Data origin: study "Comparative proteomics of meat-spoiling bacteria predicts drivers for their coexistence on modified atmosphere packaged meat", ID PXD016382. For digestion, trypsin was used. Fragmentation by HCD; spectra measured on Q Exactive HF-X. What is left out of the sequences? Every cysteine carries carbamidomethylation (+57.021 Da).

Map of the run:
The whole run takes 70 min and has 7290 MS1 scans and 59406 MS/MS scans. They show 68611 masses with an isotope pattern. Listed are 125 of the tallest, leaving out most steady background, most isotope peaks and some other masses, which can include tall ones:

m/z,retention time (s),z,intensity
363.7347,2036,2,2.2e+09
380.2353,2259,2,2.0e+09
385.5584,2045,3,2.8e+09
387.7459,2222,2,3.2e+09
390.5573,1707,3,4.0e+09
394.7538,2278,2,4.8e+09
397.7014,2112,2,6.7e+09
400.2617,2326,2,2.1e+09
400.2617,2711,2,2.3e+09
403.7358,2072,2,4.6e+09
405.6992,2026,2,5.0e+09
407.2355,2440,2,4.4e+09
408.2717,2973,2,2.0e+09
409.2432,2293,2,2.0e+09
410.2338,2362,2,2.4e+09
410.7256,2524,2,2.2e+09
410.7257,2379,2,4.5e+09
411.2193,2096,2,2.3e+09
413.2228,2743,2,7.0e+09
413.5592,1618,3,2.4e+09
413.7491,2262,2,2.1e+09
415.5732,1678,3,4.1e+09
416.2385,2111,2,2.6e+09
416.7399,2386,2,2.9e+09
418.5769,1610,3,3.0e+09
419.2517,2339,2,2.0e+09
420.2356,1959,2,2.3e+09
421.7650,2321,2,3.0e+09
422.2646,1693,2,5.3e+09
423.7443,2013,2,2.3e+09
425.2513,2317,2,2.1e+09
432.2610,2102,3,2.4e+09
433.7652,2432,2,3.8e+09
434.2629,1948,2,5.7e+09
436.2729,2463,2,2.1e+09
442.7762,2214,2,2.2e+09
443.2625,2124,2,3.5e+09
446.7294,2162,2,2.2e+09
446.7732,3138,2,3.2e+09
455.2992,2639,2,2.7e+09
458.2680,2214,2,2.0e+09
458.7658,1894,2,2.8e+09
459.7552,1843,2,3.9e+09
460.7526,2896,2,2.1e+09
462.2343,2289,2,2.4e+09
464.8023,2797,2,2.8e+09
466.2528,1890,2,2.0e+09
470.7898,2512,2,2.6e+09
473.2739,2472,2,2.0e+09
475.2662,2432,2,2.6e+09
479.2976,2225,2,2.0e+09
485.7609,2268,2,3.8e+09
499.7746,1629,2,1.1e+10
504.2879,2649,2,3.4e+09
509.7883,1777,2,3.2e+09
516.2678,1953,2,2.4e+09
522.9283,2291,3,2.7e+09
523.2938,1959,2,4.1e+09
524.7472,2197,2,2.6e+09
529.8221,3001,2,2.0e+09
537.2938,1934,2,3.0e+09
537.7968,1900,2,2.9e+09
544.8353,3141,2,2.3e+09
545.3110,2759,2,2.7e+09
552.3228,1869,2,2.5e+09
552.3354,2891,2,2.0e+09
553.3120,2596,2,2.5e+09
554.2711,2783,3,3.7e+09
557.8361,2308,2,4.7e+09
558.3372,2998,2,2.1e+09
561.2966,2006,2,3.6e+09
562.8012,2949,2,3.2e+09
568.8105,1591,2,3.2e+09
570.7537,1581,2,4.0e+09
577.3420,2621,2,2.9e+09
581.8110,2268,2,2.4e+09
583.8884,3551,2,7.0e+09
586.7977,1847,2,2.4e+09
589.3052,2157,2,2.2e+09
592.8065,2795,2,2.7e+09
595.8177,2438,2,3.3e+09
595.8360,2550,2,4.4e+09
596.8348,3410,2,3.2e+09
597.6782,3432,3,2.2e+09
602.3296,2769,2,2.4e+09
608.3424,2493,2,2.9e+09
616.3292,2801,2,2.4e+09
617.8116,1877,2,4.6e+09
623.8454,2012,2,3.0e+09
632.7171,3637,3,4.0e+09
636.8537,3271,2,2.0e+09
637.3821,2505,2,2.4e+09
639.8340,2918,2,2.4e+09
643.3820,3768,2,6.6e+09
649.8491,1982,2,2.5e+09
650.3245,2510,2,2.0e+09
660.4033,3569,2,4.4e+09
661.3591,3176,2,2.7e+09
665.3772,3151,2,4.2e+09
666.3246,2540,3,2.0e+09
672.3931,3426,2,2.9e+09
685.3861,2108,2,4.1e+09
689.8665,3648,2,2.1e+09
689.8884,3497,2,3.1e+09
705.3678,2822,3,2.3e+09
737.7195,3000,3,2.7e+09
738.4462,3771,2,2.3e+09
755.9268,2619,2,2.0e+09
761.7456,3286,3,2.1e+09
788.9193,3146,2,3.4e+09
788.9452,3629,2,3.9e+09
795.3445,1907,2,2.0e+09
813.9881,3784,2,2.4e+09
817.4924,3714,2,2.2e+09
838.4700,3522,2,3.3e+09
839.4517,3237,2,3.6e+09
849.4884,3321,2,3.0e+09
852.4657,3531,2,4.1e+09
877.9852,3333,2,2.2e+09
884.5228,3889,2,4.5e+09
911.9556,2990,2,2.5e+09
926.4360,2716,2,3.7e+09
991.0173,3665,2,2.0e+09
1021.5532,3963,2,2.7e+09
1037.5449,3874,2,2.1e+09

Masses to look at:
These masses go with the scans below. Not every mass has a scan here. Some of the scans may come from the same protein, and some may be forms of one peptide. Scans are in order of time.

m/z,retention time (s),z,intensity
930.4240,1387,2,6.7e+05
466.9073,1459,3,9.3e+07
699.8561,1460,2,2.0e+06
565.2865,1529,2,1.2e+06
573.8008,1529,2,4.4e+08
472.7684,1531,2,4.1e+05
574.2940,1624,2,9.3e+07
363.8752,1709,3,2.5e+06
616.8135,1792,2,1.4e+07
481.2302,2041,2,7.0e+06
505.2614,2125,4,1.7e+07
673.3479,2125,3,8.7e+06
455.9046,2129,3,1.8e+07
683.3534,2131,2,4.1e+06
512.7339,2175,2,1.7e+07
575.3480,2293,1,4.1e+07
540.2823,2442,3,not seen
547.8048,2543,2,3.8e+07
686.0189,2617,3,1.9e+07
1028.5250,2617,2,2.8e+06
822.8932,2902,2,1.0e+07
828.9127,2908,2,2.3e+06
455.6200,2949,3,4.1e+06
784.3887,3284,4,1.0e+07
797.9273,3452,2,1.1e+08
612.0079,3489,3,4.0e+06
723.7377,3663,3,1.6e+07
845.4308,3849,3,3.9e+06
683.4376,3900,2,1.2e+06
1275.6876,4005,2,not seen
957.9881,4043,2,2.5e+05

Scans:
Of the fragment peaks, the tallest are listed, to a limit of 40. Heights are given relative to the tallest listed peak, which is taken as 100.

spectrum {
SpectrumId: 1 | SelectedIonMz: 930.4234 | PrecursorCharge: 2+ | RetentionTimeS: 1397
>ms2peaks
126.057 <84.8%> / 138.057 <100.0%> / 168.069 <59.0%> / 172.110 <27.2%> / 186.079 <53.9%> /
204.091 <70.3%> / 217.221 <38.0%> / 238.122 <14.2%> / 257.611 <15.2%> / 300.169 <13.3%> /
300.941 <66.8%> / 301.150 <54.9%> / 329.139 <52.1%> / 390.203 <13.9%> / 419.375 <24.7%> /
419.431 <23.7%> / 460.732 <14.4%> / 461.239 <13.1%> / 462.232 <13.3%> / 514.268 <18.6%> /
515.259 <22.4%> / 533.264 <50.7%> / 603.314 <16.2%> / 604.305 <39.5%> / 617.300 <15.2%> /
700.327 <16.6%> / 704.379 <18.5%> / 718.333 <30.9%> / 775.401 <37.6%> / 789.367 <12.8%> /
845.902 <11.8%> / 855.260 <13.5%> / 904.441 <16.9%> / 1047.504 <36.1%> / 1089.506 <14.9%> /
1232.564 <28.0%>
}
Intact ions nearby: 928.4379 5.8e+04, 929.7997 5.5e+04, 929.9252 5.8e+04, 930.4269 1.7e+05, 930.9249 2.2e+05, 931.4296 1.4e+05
Peak annotations: none made
Peptide call: no confident match

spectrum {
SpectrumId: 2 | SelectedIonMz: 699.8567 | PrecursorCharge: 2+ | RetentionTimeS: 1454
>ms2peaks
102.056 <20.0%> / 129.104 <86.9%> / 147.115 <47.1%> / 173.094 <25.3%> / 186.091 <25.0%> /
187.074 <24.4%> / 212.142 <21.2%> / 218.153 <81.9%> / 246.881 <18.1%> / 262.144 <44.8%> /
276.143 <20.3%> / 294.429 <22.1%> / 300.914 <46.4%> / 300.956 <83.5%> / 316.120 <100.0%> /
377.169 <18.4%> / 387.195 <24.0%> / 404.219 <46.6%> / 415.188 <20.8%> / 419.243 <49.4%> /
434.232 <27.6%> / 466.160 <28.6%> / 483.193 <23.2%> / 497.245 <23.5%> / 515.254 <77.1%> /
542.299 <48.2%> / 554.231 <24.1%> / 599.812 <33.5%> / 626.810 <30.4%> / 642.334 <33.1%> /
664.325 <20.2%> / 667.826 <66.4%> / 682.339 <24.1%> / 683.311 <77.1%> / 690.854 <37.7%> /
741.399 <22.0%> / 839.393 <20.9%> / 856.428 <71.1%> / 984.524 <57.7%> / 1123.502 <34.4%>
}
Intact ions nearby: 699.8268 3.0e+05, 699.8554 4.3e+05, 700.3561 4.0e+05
Peak annotations:
b3	316.120
y1-H2O	129.104
y2	218.153
y8	856.428
y9	984.524
y10++	542.299
y1	147.115
precursor-H2O++	690.854
y11++	599.812
y6	642.334
b12++	626.810
y4	434.232
a2	173.094
a4	387.195
y7	741.399
y8-NH3	839.393
b4	415.188
E immonium	102.056
Peptide call: AEDVKDVAHSEAK [very high, 99%]
Source protein: General stress protein (CNY62_10235, A0A1D2JXD2)

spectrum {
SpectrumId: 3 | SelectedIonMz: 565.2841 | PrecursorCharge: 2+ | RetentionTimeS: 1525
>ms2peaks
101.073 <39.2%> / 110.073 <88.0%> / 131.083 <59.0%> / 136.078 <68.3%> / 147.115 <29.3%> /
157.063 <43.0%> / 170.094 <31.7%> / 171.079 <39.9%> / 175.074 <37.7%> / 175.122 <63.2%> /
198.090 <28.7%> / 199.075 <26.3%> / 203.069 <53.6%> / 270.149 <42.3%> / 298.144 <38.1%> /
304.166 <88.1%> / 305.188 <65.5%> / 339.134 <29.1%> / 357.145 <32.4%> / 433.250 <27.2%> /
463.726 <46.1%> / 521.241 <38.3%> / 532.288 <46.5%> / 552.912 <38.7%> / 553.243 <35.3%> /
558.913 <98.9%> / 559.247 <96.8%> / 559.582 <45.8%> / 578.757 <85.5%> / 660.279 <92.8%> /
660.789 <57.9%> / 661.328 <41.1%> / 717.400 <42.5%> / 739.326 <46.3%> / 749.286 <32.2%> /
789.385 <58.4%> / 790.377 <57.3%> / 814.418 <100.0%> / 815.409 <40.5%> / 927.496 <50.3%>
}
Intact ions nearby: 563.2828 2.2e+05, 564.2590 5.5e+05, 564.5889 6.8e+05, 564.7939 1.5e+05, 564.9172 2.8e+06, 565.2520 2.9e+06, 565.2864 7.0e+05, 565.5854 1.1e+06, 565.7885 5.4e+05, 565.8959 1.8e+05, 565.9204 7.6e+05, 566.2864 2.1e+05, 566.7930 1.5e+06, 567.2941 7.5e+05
Peak annotations:
y8	814.418
y3	305.188
b2	203.069
y9	927.496
y7	717.400
Q immonium	101.073
b3-H2O	298.144
a2	175.074
y1	147.115
y4	433.250
Peptide call: SDIN[-17.0265]GQVQSAK [low, 40%]; or anything else [low, 60%]
Source protein: General stress protein (CNY62_10235, A0A1D2JXD2), if the peptide is right

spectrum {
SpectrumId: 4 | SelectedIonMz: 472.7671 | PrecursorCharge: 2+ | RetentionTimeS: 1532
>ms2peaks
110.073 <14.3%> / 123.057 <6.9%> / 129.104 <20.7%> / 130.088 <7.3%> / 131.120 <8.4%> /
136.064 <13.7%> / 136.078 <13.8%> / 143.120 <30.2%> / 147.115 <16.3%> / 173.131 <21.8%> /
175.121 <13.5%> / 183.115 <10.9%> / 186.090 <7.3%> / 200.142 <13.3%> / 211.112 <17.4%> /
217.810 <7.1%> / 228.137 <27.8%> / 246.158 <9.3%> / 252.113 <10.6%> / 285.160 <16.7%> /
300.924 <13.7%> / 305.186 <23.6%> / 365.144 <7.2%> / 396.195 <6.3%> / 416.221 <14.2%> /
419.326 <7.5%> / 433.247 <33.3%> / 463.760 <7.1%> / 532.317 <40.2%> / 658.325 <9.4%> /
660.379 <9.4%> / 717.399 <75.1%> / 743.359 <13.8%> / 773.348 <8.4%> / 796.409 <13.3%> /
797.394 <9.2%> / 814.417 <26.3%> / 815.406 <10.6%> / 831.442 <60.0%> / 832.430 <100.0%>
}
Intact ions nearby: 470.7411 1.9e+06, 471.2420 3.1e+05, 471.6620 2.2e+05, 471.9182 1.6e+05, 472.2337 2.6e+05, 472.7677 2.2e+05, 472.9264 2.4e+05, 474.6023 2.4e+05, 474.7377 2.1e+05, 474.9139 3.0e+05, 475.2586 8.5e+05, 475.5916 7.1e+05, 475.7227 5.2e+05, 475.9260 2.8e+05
Peak annotations:
y7	717.399
y8	831.442
y5	532.317
y4	433.247
b2	228.137
y8-NH3	814.417
y3	305.186
y1-H2O	129.104
b2-NH3	211.112
b3	285.160
y1	147.115
y8++	416.221
a2	200.142
y6	660.379
y1-NH3	130.088
int(GQ)	186.090
precursor-H2O++	463.760
b4-NH3	396.195
Peptide call: INGQVQSAK [very high, 99%]
Source protein: General stress protein (CNY62_10235, A0A1D2JXD2)

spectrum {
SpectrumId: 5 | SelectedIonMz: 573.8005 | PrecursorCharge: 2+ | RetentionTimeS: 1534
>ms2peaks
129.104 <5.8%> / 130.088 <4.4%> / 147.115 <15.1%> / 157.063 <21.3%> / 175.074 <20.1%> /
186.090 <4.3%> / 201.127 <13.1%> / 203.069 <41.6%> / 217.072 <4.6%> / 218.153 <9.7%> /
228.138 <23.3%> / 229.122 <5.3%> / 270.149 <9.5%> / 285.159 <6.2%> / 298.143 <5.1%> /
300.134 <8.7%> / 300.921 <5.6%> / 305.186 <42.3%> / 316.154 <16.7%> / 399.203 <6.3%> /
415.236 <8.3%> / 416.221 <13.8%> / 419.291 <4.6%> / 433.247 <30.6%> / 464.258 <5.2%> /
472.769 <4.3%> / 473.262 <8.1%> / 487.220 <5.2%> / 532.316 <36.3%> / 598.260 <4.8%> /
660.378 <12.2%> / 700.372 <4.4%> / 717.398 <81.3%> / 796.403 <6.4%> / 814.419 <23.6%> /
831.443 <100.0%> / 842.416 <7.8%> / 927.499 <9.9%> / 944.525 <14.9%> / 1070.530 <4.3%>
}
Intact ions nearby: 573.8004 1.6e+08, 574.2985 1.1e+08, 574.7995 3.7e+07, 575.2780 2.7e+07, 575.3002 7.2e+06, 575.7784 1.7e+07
Compared with scan 4, this peptide measures about 202.07 Da heavier. The two peak together, so the shorter may have broken off the longer in the ion source. The peaks in common include scan 4's y1, y3, y4, y5, y6, y7, y8 and y8++. Moved by the same mass: scan 4's b3 to 487.220 (b5 here).
Peak annotations:
y8	831.443
y7	717.398
y3	305.186
b2	203.069
y5	532.316
y4	433.247
y8-NH3	814.419
int(IN)	228.138
a2	175.074
b3	316.154
y1	147.115
y9	944.525
y8++	416.221
y2-NH3	201.127
y6	660.378
y9-NH3	927.499
y2	218.153
int(NGQ)	300.134
y4-H2O	415.236
b8	842.416
int(NGQV)	399.203
int(ING)	285.159
y1-H2O	129.104
int(DI)	229.122
y9-NH3++	464.258
b5	487.220
b3-H2O	298.143
b6-NH3	598.260
y1-NH3	130.088
y7-NH3	700.372
int(GQ)	186.090
y9++	472.769
Peptide call: SDINGQVQSAK [very high, 99%]
Source protein: General stress protein (CNY62_10235, A0A1D2JXD2)

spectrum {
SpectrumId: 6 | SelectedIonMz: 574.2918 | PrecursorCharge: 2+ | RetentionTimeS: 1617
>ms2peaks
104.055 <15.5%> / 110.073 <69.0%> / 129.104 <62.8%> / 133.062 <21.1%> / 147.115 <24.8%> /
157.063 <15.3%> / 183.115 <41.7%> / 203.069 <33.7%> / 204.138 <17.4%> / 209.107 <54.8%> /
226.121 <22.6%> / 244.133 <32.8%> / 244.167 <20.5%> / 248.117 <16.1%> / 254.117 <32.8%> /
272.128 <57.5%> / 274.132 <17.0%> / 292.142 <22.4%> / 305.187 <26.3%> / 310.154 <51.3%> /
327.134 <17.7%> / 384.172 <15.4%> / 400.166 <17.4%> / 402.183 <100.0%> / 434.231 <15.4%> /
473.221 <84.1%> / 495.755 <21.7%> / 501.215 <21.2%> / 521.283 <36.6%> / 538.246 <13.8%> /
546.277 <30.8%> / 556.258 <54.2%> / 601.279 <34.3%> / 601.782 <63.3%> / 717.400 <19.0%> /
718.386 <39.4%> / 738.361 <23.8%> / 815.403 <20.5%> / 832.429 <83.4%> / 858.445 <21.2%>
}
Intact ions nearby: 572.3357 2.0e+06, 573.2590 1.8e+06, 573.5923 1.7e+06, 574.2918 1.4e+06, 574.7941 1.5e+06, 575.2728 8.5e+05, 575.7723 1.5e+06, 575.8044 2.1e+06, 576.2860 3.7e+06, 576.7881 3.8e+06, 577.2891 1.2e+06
Against scan 5, the neutral mass is about 0.98 Da heavier. Recurring here: that scan's b2, y1 and y3. Shifted by that mass: scan 5's y4 to 434.231, y7 to 718.386, y8 to 832.429.
Peak annotations:
y8	832.429
y1-H2O	129.104
y7	718.386
b2	203.069
y3	305.187
y1	147.115
y8-NH3	815.403
y4	434.231
Peptide call: SDINGQVQ[+0.9840]SAK [high, 90%]
Source protein: General stress protein (CNY62_10235, A0A1D2JXD2)

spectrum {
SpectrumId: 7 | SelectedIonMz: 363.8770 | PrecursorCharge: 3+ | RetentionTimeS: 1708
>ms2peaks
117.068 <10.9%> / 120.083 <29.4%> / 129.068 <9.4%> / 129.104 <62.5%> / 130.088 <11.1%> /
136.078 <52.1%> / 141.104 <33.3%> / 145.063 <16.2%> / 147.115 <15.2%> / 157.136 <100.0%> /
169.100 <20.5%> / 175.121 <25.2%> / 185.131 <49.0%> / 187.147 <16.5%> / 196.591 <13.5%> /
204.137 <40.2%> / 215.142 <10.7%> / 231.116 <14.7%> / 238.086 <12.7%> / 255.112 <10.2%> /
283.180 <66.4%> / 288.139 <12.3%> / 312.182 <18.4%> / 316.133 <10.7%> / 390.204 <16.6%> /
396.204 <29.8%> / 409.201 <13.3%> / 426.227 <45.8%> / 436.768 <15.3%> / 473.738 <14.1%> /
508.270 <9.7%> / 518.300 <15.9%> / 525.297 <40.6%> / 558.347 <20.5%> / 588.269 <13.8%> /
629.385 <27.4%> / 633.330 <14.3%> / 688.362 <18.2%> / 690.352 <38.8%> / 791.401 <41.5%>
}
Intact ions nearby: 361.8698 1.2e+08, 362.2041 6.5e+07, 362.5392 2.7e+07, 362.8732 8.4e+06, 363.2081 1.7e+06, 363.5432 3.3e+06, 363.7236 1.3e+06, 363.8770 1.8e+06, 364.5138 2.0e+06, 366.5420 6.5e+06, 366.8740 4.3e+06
Peak annotations:
y1	147.115
b5	588.269
y1-NH3	130.088
Peptide call: QQTETIAGIK as its M+1 isotope [very low, 30%]; or TRLNSSINGK [very low, 10%]; or anything else [low, 60%]
More than one peptide fits the precursor and some of the fragments.
Source protein: Transcription-repair-coupling factor (mfd, A0AAW8R9C1, Carnobacterium divergens), if the peptide is right

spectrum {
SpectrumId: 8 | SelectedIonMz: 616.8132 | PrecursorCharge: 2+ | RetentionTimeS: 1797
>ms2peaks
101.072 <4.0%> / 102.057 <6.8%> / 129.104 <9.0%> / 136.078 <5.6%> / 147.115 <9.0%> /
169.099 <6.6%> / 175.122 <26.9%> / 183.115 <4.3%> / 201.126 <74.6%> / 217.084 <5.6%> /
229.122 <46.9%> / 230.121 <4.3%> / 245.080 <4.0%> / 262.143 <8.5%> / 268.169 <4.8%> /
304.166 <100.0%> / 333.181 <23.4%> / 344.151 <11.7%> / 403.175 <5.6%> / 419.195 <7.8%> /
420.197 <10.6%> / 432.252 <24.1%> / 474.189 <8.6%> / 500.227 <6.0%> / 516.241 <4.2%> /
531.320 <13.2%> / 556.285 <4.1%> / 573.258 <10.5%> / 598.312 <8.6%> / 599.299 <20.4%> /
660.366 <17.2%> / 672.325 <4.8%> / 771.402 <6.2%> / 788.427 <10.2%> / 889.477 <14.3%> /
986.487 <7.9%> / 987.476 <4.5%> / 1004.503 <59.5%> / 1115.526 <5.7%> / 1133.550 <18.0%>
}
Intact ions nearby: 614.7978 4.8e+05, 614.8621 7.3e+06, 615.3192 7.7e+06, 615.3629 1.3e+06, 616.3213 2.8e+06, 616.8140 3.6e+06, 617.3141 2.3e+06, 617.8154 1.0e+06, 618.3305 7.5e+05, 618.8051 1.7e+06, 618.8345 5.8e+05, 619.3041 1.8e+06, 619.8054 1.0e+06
Peak annotations:
a2	201.126
y9	1004.503
b2	229.122
y4	432.252
y3	333.181
y10	1133.550
y6	660.366
y8	889.477
y5	531.320
b3	344.151
b5	573.258
y7	788.427
y1-H2O	129.104
y1	147.115
int(EDTQ)	474.189
y2	262.143
y9-H2O	986.487
E immonium	102.057
y7-NH3	771.402
int(DT)	217.084
y9-NH3	987.476
int(ED)	245.080
Q immonium	101.072
Peptide call: VEDTQEVVADK [very high, 99%]
Source protein: General stress protein (CNY62_10235, A0A1D2JXD2)

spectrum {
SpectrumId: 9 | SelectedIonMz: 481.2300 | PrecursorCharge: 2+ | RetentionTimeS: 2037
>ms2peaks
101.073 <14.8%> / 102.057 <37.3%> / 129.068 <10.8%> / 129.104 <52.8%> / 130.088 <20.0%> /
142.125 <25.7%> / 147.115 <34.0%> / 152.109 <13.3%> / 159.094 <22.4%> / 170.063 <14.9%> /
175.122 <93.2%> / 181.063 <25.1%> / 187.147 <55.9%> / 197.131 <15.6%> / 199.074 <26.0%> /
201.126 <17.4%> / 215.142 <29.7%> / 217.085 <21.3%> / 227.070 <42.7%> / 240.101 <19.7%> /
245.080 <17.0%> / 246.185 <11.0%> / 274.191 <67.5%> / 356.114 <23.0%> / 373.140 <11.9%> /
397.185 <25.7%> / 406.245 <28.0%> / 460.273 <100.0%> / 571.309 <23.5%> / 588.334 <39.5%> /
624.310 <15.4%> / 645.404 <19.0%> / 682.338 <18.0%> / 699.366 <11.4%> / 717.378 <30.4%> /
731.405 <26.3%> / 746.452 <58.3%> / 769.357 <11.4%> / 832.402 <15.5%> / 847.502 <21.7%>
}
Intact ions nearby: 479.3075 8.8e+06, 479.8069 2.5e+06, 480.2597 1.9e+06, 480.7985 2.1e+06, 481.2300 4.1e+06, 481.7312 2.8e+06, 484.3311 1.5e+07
Peak annotations:
y3	460.273
y1	175.122
y2	274.191
b2-H2O	227.070
y4	588.334
a1	102.057
y5	717.378
y4-NH3	571.309
b3-H2O	356.114
W immonium	159.094
a2	217.085
b2	245.080
y6	832.402
Q immonium	101.073
int(DEQ)	373.140
y5-H2O	699.366
Peptide call: EDEQWVR [very high, 99%]
Source protein: Cof-type HAD-IIB family hydrolase (CNY62_08400, A0A1D2LX28)

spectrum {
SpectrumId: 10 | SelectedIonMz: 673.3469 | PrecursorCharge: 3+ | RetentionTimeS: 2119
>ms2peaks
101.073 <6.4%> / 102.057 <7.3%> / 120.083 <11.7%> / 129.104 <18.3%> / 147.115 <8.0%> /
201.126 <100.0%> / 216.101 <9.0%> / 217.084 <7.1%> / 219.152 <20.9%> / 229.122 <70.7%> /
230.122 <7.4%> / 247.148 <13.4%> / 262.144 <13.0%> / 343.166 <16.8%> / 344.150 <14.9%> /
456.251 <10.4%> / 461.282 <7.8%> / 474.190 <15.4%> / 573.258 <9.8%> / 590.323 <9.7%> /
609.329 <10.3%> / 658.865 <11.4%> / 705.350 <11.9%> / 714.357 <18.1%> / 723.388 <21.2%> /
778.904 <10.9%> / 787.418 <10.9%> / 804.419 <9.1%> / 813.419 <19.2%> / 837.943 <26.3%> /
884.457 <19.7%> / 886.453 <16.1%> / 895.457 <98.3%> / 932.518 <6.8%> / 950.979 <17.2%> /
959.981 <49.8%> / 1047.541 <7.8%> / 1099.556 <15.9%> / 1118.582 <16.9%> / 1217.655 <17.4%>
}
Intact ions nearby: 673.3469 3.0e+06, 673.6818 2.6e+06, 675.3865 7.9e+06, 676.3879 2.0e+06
Relative to scan 8, this peptide measures about 785.41 Da heavier. Recurring here: scan 8's b2, b3, b5, y1 and y2. Moved by the same mass: that scan's y3 to 1118.582 (y10 here), y4 to 1217.655 (y11 here).
Peak annotations:
a2	201.126
y16++	895.457
b2	229.122
y17++	959.981
y15++	837.943
y13++	723.388
y1-H2O	129.104
y11	1217.655
y17-H2O++	950.979
y10	1118.582
y16-H2O++	886.453
int(EDTQ)	474.190
b3	344.150
y2	262.144
y6	705.350
y12++	658.865
y14++	787.418
y14-NH3++	778.904
int(QEVV)	456.251
y11++	609.329
b5	573.258
y5	590.323
y7	804.419
y1	147.115
y9	1047.541
y4	461.282
E immonium	102.057
int(DT)	217.084
y8	932.518
Q immonium	101.073
Peptide call: VEDTQEVVADKVDEAKDK [very high, 99%]
Source protein: General stress protein (CNY62_10235, A0A1D2JXD2)

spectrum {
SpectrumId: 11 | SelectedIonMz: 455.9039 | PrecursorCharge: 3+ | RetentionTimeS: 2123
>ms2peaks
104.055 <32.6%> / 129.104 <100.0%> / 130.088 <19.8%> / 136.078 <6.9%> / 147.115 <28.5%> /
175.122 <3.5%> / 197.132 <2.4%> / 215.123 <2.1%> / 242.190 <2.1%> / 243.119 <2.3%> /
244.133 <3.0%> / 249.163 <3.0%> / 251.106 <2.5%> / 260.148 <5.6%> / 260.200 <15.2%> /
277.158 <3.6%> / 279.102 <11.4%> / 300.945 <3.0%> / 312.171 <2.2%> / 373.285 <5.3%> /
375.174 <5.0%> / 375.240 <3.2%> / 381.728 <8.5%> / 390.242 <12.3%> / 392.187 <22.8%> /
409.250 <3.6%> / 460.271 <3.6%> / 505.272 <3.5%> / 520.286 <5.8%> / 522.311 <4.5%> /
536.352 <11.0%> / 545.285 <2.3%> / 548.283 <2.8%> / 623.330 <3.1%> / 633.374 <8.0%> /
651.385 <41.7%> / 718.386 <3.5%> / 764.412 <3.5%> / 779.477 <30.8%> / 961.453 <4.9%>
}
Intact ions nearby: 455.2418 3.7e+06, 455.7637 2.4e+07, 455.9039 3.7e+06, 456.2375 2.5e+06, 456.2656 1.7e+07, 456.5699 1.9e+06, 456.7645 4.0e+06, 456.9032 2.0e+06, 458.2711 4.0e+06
Peak annotations:
Y immonium	136.078
y7	961.453
y3	460.271
b2	277.158
y1	175.122
a2	249.163
Peptide call: IYKEDEQWVR [high, 90%]
Source protein: Cof-type HAD-IIB family hydrolase (CNY62_08400, A0A1D2LX28)

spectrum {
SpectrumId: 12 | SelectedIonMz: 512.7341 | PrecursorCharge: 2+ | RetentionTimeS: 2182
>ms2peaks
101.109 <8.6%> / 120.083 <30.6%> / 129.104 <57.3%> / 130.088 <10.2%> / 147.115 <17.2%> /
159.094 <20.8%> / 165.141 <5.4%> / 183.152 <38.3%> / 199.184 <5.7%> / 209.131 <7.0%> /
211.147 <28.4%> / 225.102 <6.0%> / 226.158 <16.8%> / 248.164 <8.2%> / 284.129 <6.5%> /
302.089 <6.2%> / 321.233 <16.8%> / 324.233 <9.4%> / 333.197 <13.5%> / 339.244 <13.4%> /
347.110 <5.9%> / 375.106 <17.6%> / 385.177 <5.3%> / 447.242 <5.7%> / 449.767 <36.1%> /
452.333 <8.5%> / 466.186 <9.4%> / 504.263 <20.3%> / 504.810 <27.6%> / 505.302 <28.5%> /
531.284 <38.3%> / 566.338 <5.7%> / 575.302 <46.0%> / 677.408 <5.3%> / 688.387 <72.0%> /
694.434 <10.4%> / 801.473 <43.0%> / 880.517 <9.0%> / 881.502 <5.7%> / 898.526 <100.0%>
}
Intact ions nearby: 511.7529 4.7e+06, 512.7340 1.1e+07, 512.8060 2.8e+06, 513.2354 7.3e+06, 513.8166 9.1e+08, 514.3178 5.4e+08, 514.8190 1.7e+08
Peak annotations: none made
Peptide call: no peptide assigned

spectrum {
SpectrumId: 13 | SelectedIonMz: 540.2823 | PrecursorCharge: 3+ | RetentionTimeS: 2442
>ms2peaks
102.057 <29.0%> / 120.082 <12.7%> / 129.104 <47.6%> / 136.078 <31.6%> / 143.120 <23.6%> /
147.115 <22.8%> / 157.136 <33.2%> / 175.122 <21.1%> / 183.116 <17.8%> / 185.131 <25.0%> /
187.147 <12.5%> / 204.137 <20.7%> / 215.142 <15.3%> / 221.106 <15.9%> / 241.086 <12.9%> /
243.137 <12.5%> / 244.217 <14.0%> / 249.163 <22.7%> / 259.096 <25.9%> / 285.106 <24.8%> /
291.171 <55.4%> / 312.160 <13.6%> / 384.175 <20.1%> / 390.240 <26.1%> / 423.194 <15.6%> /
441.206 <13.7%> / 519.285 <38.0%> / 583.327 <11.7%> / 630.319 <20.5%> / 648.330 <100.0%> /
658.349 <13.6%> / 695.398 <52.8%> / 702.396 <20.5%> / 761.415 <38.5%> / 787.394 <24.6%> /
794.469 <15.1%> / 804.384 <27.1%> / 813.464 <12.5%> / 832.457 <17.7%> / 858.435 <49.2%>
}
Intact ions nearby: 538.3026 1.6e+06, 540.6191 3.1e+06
Peak annotations:
y6	648.330
y3	291.171
b8	858.435
y1-H2O	129.104
y7	761.415
y5	519.285
int(AI-CO)	157.136
E immonium	102.057
y4	390.240
int(EE)	259.096
int(AI)	185.131
b7	787.394
y1	147.115
y2	204.137
y6-H2O	630.319
y8	832.457
int(IE-CO)	215.142
b6	658.349
int(EE-H2O)	241.086
int(IE)	243.137
Peptide call: IKADTEEAIEEVSGK [high, 90%]
Source protein: General stress protein (CNY62_10235, A0A1D2JXD2)

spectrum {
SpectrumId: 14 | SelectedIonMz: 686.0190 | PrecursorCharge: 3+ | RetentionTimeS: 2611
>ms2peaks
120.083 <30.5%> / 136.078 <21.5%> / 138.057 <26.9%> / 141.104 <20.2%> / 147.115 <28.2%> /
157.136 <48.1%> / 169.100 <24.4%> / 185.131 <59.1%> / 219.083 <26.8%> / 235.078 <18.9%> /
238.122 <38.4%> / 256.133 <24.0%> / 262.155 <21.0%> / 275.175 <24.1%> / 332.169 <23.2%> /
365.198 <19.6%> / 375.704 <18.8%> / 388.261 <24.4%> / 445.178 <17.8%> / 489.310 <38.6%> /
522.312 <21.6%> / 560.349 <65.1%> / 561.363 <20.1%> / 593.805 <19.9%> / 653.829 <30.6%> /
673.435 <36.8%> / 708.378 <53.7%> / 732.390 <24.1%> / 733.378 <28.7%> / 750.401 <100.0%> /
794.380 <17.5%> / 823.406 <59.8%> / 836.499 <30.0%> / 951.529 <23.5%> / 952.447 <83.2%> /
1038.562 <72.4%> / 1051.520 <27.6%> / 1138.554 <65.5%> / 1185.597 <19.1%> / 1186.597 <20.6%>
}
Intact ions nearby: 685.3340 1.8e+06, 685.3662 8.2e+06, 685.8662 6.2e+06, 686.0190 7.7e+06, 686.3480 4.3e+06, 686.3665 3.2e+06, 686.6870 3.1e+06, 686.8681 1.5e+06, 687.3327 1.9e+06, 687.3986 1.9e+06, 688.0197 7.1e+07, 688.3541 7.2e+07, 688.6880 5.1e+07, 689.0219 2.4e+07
Peak annotations:
b7	750.401
y8	952.447
y10	1138.554
y7	823.406
y6	708.378
int(PAS-H2O)	238.122
y12++	653.829
F immonium	120.083
b7-NH3	733.378
y9	1051.520
int(PA)	169.100
b7-H2O	732.390
int(PAS)	256.133
y4	522.312
y2	262.155
int(PA-CO)	141.104
b3	365.198
b7++	375.704
Peptide call: QHVLSGQPASVEDGEFLSR [very high, 99%]
Source protein: Cof-type HAD-IIB family hydrolase (CNY62_08400, A0A1D2LX28)
Probably co-isolated: IAM[+15.9949]SDYIATLQK, 2+, precursor 685.36. Ions: y1 147.115, b2 185.131, y2 275.175, b3 332.169, y3 388.261, y4 489.310, y5 560.349, y6 673.435, y7 836.499, y8 951.529, y9 1038.562, y10 1185.597

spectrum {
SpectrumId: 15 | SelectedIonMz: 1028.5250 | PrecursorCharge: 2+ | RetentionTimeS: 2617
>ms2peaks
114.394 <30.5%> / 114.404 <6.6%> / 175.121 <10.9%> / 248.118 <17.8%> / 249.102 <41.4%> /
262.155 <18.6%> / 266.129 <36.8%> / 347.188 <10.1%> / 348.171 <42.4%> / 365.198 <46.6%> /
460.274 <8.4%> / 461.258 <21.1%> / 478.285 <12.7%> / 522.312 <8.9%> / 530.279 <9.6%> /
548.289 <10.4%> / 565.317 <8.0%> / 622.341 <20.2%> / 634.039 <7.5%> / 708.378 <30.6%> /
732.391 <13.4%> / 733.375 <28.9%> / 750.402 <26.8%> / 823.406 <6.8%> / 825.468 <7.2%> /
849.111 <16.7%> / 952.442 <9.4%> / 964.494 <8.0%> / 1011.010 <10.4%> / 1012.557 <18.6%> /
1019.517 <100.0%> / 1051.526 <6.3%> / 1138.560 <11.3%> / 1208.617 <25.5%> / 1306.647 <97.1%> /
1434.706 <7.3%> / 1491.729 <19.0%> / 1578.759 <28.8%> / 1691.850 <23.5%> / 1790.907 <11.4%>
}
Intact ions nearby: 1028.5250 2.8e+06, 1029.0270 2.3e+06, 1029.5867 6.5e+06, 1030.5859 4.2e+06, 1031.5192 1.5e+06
Same neutral mass as scan 14, in a different charge state and at about the same time. Recurring here: that scan's b7, y2, y4, y6, y7, y8, y9 and y10.
Peak annotations:
precursor-H2O++	1019.517
y12	1306.647
b3	365.198
b3-NH3	348.171
b2-NH3	249.102
b2	266.129
y6	708.378
b7-NH3	733.375
y15	1578.759
b7	750.402
y16	1691.850
b4-NH3	461.258
b6	622.341
y14	1491.729
y2	262.155
b2-H2O	248.118
b7-H2O	732.391
b4	478.285
y17	1790.907
y10	1138.560
y1	175.121
b5-NH3	548.289
b3-H2O	347.188
y8	952.442
y4	522.312
b4-H2O	460.274
y18++	964.494
b5	565.317
y13	1434.706
y7	823.406
y9	1051.526
Peptide call: QHVLSGQPASVEDGEFLSR [very high, 99%]
Source protein: Cof-type HAD-IIB family hydrolase (CNY62_08400, A0A1D2LX28)

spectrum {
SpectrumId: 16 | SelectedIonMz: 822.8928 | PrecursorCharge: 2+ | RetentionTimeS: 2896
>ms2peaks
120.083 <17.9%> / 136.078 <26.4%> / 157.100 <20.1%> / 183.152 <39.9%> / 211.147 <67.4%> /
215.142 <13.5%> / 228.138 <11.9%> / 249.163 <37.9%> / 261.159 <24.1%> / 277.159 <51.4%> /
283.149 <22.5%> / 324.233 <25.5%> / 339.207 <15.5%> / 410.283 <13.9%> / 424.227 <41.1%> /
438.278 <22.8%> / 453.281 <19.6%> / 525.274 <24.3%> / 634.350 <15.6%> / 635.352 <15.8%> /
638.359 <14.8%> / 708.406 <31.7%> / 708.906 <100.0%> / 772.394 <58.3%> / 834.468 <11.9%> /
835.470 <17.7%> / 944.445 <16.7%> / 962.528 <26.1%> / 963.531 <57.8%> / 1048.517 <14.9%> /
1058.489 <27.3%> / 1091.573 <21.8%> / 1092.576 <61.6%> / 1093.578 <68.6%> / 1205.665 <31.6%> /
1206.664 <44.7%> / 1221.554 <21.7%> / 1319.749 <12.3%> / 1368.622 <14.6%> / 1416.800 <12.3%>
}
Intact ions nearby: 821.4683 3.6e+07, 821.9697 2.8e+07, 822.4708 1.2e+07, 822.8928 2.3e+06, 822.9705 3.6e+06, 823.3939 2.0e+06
Peak annotations:
y6	772.394
b2	277.159
b3	424.227
a2	249.163
y9	1058.489
Y immonium	136.078
y10	1221.554
F immonium	120.083
y8	944.445
y11	1368.622
Peptide call: IYFYNGDPEEIER [high, 90%]
Source protein: Cof-type HAD-IIB family hydrolase (CNY62_08400, A0A1D2LX28)
Probably co-isolated: VGAPLIEGATVTGTVEK, 2+, precursor 821.47. Ions: b2 157.100, b3 228.138, b5 438.278, y6 634.350, y8 834.468, y10 962.528, y11 1091.573

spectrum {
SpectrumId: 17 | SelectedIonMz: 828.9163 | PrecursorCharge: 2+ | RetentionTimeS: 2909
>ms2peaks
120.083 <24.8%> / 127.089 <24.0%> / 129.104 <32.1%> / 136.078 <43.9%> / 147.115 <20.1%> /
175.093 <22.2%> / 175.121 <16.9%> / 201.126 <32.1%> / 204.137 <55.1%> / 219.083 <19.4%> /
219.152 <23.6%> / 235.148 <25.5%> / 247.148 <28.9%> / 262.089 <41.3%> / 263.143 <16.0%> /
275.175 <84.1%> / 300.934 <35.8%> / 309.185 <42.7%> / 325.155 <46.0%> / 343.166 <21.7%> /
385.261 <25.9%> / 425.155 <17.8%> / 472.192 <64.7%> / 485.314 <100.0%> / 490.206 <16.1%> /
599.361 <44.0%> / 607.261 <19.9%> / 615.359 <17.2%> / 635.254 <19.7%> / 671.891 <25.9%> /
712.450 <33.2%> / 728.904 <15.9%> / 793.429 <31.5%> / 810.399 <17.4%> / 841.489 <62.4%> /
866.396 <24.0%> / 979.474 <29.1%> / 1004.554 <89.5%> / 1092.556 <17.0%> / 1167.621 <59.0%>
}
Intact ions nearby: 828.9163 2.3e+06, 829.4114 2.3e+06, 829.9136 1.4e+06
Peak annotations:
y5	485.314
y9	1004.554
y3	275.175
b4-H2O	472.192
y8	841.489
y10	1167.621
y2	204.137
b3-H2O	325.155
y6	599.361
Y immonium	136.078
int(NM[+15.9949])	262.089
y7	712.450
a2	201.126
y1-H2O	129.104
b3	343.166
y1	147.115
b5-H2O	635.254
int(NM[+15.9949]Y)	425.155
b4	490.206
Peptide call: EVNM[+15.9949]YYELNPIAGK [very high, 99%]
Source protein: Cof-type HAD-IIB family hydrolase (CNY62_08400, A0A1D2LX28)

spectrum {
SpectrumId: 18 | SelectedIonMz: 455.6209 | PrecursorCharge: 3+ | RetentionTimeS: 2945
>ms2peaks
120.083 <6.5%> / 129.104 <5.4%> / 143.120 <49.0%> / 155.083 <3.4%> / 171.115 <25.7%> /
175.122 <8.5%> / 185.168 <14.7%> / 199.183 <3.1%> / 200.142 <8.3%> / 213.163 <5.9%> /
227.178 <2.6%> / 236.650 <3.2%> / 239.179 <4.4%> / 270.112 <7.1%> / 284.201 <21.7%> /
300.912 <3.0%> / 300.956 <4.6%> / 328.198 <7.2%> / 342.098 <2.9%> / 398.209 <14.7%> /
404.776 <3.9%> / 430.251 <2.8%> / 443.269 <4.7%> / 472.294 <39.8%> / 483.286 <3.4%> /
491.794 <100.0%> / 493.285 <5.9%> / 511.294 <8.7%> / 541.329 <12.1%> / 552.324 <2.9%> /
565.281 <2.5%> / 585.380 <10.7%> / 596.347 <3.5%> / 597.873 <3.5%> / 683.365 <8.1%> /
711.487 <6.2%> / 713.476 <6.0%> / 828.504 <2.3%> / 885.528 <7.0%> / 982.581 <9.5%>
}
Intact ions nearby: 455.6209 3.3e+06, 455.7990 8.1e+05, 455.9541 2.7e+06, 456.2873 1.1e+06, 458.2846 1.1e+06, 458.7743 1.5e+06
Peak annotations:
y9++	491.794
a2	143.120
y4	472.294
b2	171.115
b3	284.201
int(LV-CO)	185.168
int(PGDK)	398.209
y10++	541.329
y5	585.380
y9	982.581
int(PGDKI)	511.294
y1	175.122
int(PGD)	270.112
y8	885.528
y6	713.476
int(LV)	213.163
y8++	443.269
y11++	597.873
int(PG)	155.083
y4++	236.650
int(LL-CO)	199.183
int(LL)	227.178
y7	828.504
Peptide call: GLLVPGDKIPSIR [very high, 99%]
Source protein: GntR family transcriptional regulator (ytrA, A0A1D2K9I9)

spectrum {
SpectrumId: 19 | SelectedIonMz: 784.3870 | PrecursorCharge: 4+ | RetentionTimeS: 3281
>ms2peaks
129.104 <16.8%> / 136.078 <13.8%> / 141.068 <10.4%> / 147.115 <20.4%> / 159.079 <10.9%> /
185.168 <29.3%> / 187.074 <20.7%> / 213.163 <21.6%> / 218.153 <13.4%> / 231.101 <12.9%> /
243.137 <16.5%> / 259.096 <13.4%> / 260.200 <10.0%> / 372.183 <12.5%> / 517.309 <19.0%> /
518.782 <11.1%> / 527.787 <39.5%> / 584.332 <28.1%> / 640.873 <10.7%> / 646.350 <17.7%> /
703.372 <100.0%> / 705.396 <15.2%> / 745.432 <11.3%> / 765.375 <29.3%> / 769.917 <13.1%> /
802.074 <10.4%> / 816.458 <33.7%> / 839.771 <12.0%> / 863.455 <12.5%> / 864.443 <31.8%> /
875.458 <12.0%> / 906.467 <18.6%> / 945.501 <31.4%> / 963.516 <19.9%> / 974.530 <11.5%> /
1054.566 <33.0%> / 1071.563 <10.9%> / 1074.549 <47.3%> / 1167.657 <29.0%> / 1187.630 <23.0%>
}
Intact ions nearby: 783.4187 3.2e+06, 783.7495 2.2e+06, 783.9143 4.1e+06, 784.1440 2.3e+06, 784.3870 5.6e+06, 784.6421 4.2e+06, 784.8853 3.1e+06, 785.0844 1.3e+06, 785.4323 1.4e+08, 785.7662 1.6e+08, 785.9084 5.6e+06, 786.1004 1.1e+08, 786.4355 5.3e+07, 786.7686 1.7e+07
Peak annotations:
y14-NH3++	765.375
b2	187.074
y1	147.115
y25+++	906.467
y1-H2O	129.104
y2	218.153
y24+++	863.455
y8	875.458
y23+++	839.771
y9	974.530
a2	159.079
y22+++	802.074
Peptide call: ADTEEAIEEVSGKVEDTQEVVADKVDEAK as its M+1 isotope [low, 55%]; or ADTEEAIEEVSGKVEDTQ[+0.9840]EVVADKVDEAK [very low, 25%]; or anything else [very low, 20%]
The extra dalton could be deamidation or an isotope peak.
Source protein: General stress protein (CNY62_10235, A0A1D2JXD2), if the peptide is right

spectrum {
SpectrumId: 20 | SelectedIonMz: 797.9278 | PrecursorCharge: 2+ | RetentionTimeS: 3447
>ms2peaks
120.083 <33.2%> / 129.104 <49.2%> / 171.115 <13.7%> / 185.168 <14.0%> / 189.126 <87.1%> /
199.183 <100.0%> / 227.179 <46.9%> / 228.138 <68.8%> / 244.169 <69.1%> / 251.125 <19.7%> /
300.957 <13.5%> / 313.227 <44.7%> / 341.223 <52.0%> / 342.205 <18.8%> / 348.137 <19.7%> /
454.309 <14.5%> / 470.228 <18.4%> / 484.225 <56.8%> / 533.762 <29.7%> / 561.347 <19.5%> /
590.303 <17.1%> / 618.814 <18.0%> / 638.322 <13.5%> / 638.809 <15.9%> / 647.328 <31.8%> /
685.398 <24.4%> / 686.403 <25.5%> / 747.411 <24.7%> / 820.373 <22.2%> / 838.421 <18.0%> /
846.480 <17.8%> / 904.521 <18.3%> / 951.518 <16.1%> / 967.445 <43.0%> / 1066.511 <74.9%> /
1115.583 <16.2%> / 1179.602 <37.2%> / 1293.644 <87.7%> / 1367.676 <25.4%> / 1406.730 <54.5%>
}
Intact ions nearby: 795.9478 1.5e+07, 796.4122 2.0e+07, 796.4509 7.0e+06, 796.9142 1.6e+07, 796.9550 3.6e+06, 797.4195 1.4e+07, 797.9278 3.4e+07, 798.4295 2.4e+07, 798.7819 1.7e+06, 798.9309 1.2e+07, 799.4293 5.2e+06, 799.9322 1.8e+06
Peak annotations:
int(LI-CO)	199.183
b12	1293.644
y2	189.126
b9	1066.511
int(LGG)	228.138
b8++	484.225
b13	1406.730
y4-H2O	341.223
int(LI)	227.179
b8	967.445
b10	1179.602
F immonium	120.083
b12++	647.328
b9++	533.762
b7	820.373
b11++	618.814
b10++	590.303
b12-NH3++	638.809
y2-H2O	171.115
b12-H2O++	638.322
Peptide call: KCTSTQNFVLGGLIG [very high, 99%]
Source protein: General stress protein (CNY62_10235, A0A1D2JXD2)

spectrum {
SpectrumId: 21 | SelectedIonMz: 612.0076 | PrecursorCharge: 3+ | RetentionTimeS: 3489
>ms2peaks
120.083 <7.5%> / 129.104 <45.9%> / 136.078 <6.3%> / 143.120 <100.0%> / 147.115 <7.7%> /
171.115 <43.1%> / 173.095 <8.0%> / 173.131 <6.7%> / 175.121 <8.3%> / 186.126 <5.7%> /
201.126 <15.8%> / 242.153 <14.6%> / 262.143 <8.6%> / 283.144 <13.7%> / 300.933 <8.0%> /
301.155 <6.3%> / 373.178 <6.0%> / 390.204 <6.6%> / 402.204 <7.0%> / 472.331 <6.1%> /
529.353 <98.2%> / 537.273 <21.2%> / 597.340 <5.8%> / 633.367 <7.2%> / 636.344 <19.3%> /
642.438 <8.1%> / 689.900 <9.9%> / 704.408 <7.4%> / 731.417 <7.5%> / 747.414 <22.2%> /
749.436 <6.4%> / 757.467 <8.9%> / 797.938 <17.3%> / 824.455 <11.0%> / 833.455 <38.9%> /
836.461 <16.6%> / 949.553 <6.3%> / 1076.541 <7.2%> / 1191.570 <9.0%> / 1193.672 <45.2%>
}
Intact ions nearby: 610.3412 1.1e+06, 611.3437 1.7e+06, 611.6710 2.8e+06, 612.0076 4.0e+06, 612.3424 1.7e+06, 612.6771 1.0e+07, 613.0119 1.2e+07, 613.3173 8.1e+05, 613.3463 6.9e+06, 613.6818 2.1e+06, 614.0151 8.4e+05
Peak annotations: none made
Peptide call: unidentified

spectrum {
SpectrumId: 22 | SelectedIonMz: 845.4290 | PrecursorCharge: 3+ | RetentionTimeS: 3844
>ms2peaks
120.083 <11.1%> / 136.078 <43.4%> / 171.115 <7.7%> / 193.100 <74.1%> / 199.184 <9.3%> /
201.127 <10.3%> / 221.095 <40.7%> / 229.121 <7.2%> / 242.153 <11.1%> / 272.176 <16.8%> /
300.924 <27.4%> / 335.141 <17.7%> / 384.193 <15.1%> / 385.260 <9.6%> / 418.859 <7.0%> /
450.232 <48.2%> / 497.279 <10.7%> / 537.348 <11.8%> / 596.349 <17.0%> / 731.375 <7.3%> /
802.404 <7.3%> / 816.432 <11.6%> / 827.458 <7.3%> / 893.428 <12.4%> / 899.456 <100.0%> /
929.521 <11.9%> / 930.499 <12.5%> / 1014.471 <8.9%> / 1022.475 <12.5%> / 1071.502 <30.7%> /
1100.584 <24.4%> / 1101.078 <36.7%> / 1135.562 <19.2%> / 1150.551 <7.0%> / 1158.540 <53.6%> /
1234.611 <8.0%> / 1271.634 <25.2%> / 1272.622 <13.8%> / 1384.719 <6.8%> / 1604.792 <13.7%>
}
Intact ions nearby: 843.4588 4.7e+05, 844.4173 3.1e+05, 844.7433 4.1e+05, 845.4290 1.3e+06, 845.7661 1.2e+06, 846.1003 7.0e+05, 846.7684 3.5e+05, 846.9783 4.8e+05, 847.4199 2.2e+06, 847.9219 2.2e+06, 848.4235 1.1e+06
Peak annotations: none made
Peptide call: not identified

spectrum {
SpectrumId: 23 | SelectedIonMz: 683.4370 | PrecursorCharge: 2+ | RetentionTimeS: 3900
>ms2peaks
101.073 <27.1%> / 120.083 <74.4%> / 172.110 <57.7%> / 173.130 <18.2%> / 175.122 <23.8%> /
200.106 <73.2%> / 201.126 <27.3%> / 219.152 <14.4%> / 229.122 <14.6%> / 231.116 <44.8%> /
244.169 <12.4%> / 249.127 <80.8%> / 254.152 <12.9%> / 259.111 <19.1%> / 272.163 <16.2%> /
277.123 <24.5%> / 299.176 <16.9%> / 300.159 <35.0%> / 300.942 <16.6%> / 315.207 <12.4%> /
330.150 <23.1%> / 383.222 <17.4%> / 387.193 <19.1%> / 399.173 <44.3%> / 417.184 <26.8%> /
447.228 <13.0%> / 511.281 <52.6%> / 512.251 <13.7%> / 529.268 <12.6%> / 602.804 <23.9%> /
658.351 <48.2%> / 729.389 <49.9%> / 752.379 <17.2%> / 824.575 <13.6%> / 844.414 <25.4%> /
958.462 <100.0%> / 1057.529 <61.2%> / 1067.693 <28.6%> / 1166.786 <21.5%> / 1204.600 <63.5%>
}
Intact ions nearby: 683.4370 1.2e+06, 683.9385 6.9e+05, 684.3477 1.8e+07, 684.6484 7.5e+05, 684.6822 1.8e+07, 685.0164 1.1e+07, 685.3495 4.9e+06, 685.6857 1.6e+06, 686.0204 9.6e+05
Peak annotations:
b3	200.106
a3	172.110
y11	1067.693
a2	101.073
b4	299.176
y8	824.575
y3	315.207
y2	244.169
Peptide call: GAAVGSVVALLLAPK [moderate, 75%]; or anything else [very low, 25%]
Source protein: General stress protein (CNY62_10235, A0A1D2JXD2), if the peptide is right

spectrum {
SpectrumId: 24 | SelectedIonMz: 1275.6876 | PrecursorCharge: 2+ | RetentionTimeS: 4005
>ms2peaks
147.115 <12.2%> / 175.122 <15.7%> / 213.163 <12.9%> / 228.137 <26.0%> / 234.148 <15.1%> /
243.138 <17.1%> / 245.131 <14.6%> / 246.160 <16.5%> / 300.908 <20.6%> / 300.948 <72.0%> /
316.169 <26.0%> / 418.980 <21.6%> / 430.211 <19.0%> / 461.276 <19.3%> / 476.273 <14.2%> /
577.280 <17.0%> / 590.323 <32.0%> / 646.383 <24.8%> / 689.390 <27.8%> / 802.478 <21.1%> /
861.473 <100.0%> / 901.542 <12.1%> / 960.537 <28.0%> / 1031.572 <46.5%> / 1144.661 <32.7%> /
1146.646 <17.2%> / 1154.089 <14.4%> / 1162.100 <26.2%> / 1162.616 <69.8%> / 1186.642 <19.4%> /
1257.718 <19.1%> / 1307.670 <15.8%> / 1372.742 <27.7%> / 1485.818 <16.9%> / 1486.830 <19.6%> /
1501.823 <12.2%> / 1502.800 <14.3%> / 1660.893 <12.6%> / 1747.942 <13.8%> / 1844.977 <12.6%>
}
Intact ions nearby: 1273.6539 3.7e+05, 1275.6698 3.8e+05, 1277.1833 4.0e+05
Peak annotations:
y5	590.323
y6	689.390
y12	1372.742
y21++	1162.100
int(PFA)	316.169
b2	228.137
y7	802.478
y13 isotope	1486.830
y4	461.276
y11	1257.718
int(PFAN)	430.211
int(PFANF)	577.280
y13	1485.818
y2	234.148
y1	147.115
y8	901.542
Peptide call: VQPFANFSSSLN[+0.9840]NIEVIVENISK [moderate, 75%]; or VQPFANFSSSLNNIEVIVENISK as its M+1 isotope [very low, 10%]; or anything else [very low, 15%]
The extra dalton could be deamidation or an isotope peak.
Source protein: Cof-type HAD-IIB family hydrolase (CNY62_08400, A0A1D2LX28)

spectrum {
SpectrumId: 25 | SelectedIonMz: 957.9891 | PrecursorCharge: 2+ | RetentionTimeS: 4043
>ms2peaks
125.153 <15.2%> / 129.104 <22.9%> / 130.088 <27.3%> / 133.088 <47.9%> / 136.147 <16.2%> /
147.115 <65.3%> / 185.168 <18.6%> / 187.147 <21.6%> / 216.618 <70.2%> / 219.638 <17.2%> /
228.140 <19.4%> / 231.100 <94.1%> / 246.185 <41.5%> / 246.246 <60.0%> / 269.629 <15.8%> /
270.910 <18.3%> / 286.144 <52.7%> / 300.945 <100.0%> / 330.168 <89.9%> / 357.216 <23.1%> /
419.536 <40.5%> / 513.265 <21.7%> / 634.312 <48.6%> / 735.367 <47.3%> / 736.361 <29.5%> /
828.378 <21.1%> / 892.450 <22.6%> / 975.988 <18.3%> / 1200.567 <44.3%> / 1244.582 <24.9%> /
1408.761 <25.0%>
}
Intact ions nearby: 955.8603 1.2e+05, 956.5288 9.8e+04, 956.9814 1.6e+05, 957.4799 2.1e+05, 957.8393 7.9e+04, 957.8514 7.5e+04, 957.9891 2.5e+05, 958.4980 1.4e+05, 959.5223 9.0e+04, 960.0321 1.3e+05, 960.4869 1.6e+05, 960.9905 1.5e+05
Peak annotations: none made
Peptide call: none found

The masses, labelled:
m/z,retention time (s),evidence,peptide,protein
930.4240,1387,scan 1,unknown,-
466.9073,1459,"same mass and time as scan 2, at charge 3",AEDVKDVAHSEAK,General stress protein (A0A1D2JXD2)
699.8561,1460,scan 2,AEDVKDVAHSEAK,General stress protein (A0A1D2JXD2)
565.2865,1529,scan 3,SDIN[-17.0265]GQVQSAK (only a guess),"General stress protein (A0A1D2JXD2), if the peptide is right"
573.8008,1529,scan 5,SDINGQVQSAK,General stress protein (A0A1D2JXD2)
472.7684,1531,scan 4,INGQVQSAK,General stress protein (A0A1D2JXD2)
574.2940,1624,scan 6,SDINGQVQ[+0.9840]SAK,General stress protein (A0A1D2JXD2)
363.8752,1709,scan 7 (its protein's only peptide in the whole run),QQTETIAGIK as its M+1 isotope (only a guess),"mfd, if the peptide is right (rests on one peptide)"
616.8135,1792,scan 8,VEDTQEVVADK,General stress protein (A0A1D2JXD2)
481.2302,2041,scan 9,EDEQWVR,Cof-type HAD-IIB family hydrolase (A0A1D2LX28)
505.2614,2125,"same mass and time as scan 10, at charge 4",VEDTQEVVADKVDEAKDK,General stress protein (A0A1D2JXD2)
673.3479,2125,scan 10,VEDTQEVVADKVDEAKDK,General stress protein (A0A1D2JXD2)
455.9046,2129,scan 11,IYKEDEQWVR,Cof-type HAD-IIB family hydrolase (A0A1D2LX28)
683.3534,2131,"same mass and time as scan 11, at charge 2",IYKEDEQWVR,Cof-type HAD-IIB family hydrolase (A0A1D2LX28)
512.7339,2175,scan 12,unknown,-
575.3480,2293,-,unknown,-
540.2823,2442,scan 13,IKADTEEAIEEVSGK,General stress protein (A0A1D2JXD2)
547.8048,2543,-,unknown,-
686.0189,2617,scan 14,QHVLSGQPASVEDGEFLSR,Cof-type HAD-IIB family hydrolase (A0A1D2LX28)
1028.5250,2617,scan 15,QHVLSGQPASVEDGEFLSR,Cof-type HAD-IIB family hydrolase (A0A1D2LX28)
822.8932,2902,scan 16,IYFYNGDPEEIER,Cof-type HAD-IIB family hydrolase (A0A1D2LX28)
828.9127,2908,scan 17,EVNM[+15.9949]YYELNPIAGK,Cof-type HAD-IIB family hydrolase (A0A1D2LX28)
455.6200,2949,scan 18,GLLVPGDKIPSIR,ytrA
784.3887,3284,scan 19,ADTEEAIEEVSGKVEDTQEVVADKVDEAK as its M+1 isotope (uncertain),"General stress protein (A0A1D2JXD2), if the peptide is right"
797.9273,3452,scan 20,KCTSTQNFVLGGLIG,General stress protein (A0A1D2JXD2)
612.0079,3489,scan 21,unknown,-
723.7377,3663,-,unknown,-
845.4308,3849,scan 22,unknown,-
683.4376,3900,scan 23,GAAVGSVVALLLAPK (uncertain),"General stress protein (A0A1D2JXD2), if the peptide is right"
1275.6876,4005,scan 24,VQPFANFSSSLN[+0.9840]NIEVIVENISK (uncertain),Cof-type HAD-IIB family hydrolase (A0A1D2LX28)
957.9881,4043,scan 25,unknown,-

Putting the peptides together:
- Scans 2, 4, 5, 6, 8, 10, 13 and 20: 7 peptides of General stress protein (CNY62_10235, A0A1D2JXD2). These scans cover residues 5-19, 40-50, 107-139 and 165-177 of its 196 residues. Scans 3, 19 and 23 may belong here too.
- Scans 9, 11, 14, 15, 16, 17 and 24: 6 peptides of Cof-type HAD-IIB family hydrolase (CNY62_08400, A0A1D2LX28). These scans cover residues 100-113, 116-144, 167-179 and 190-212 of its 285 residues.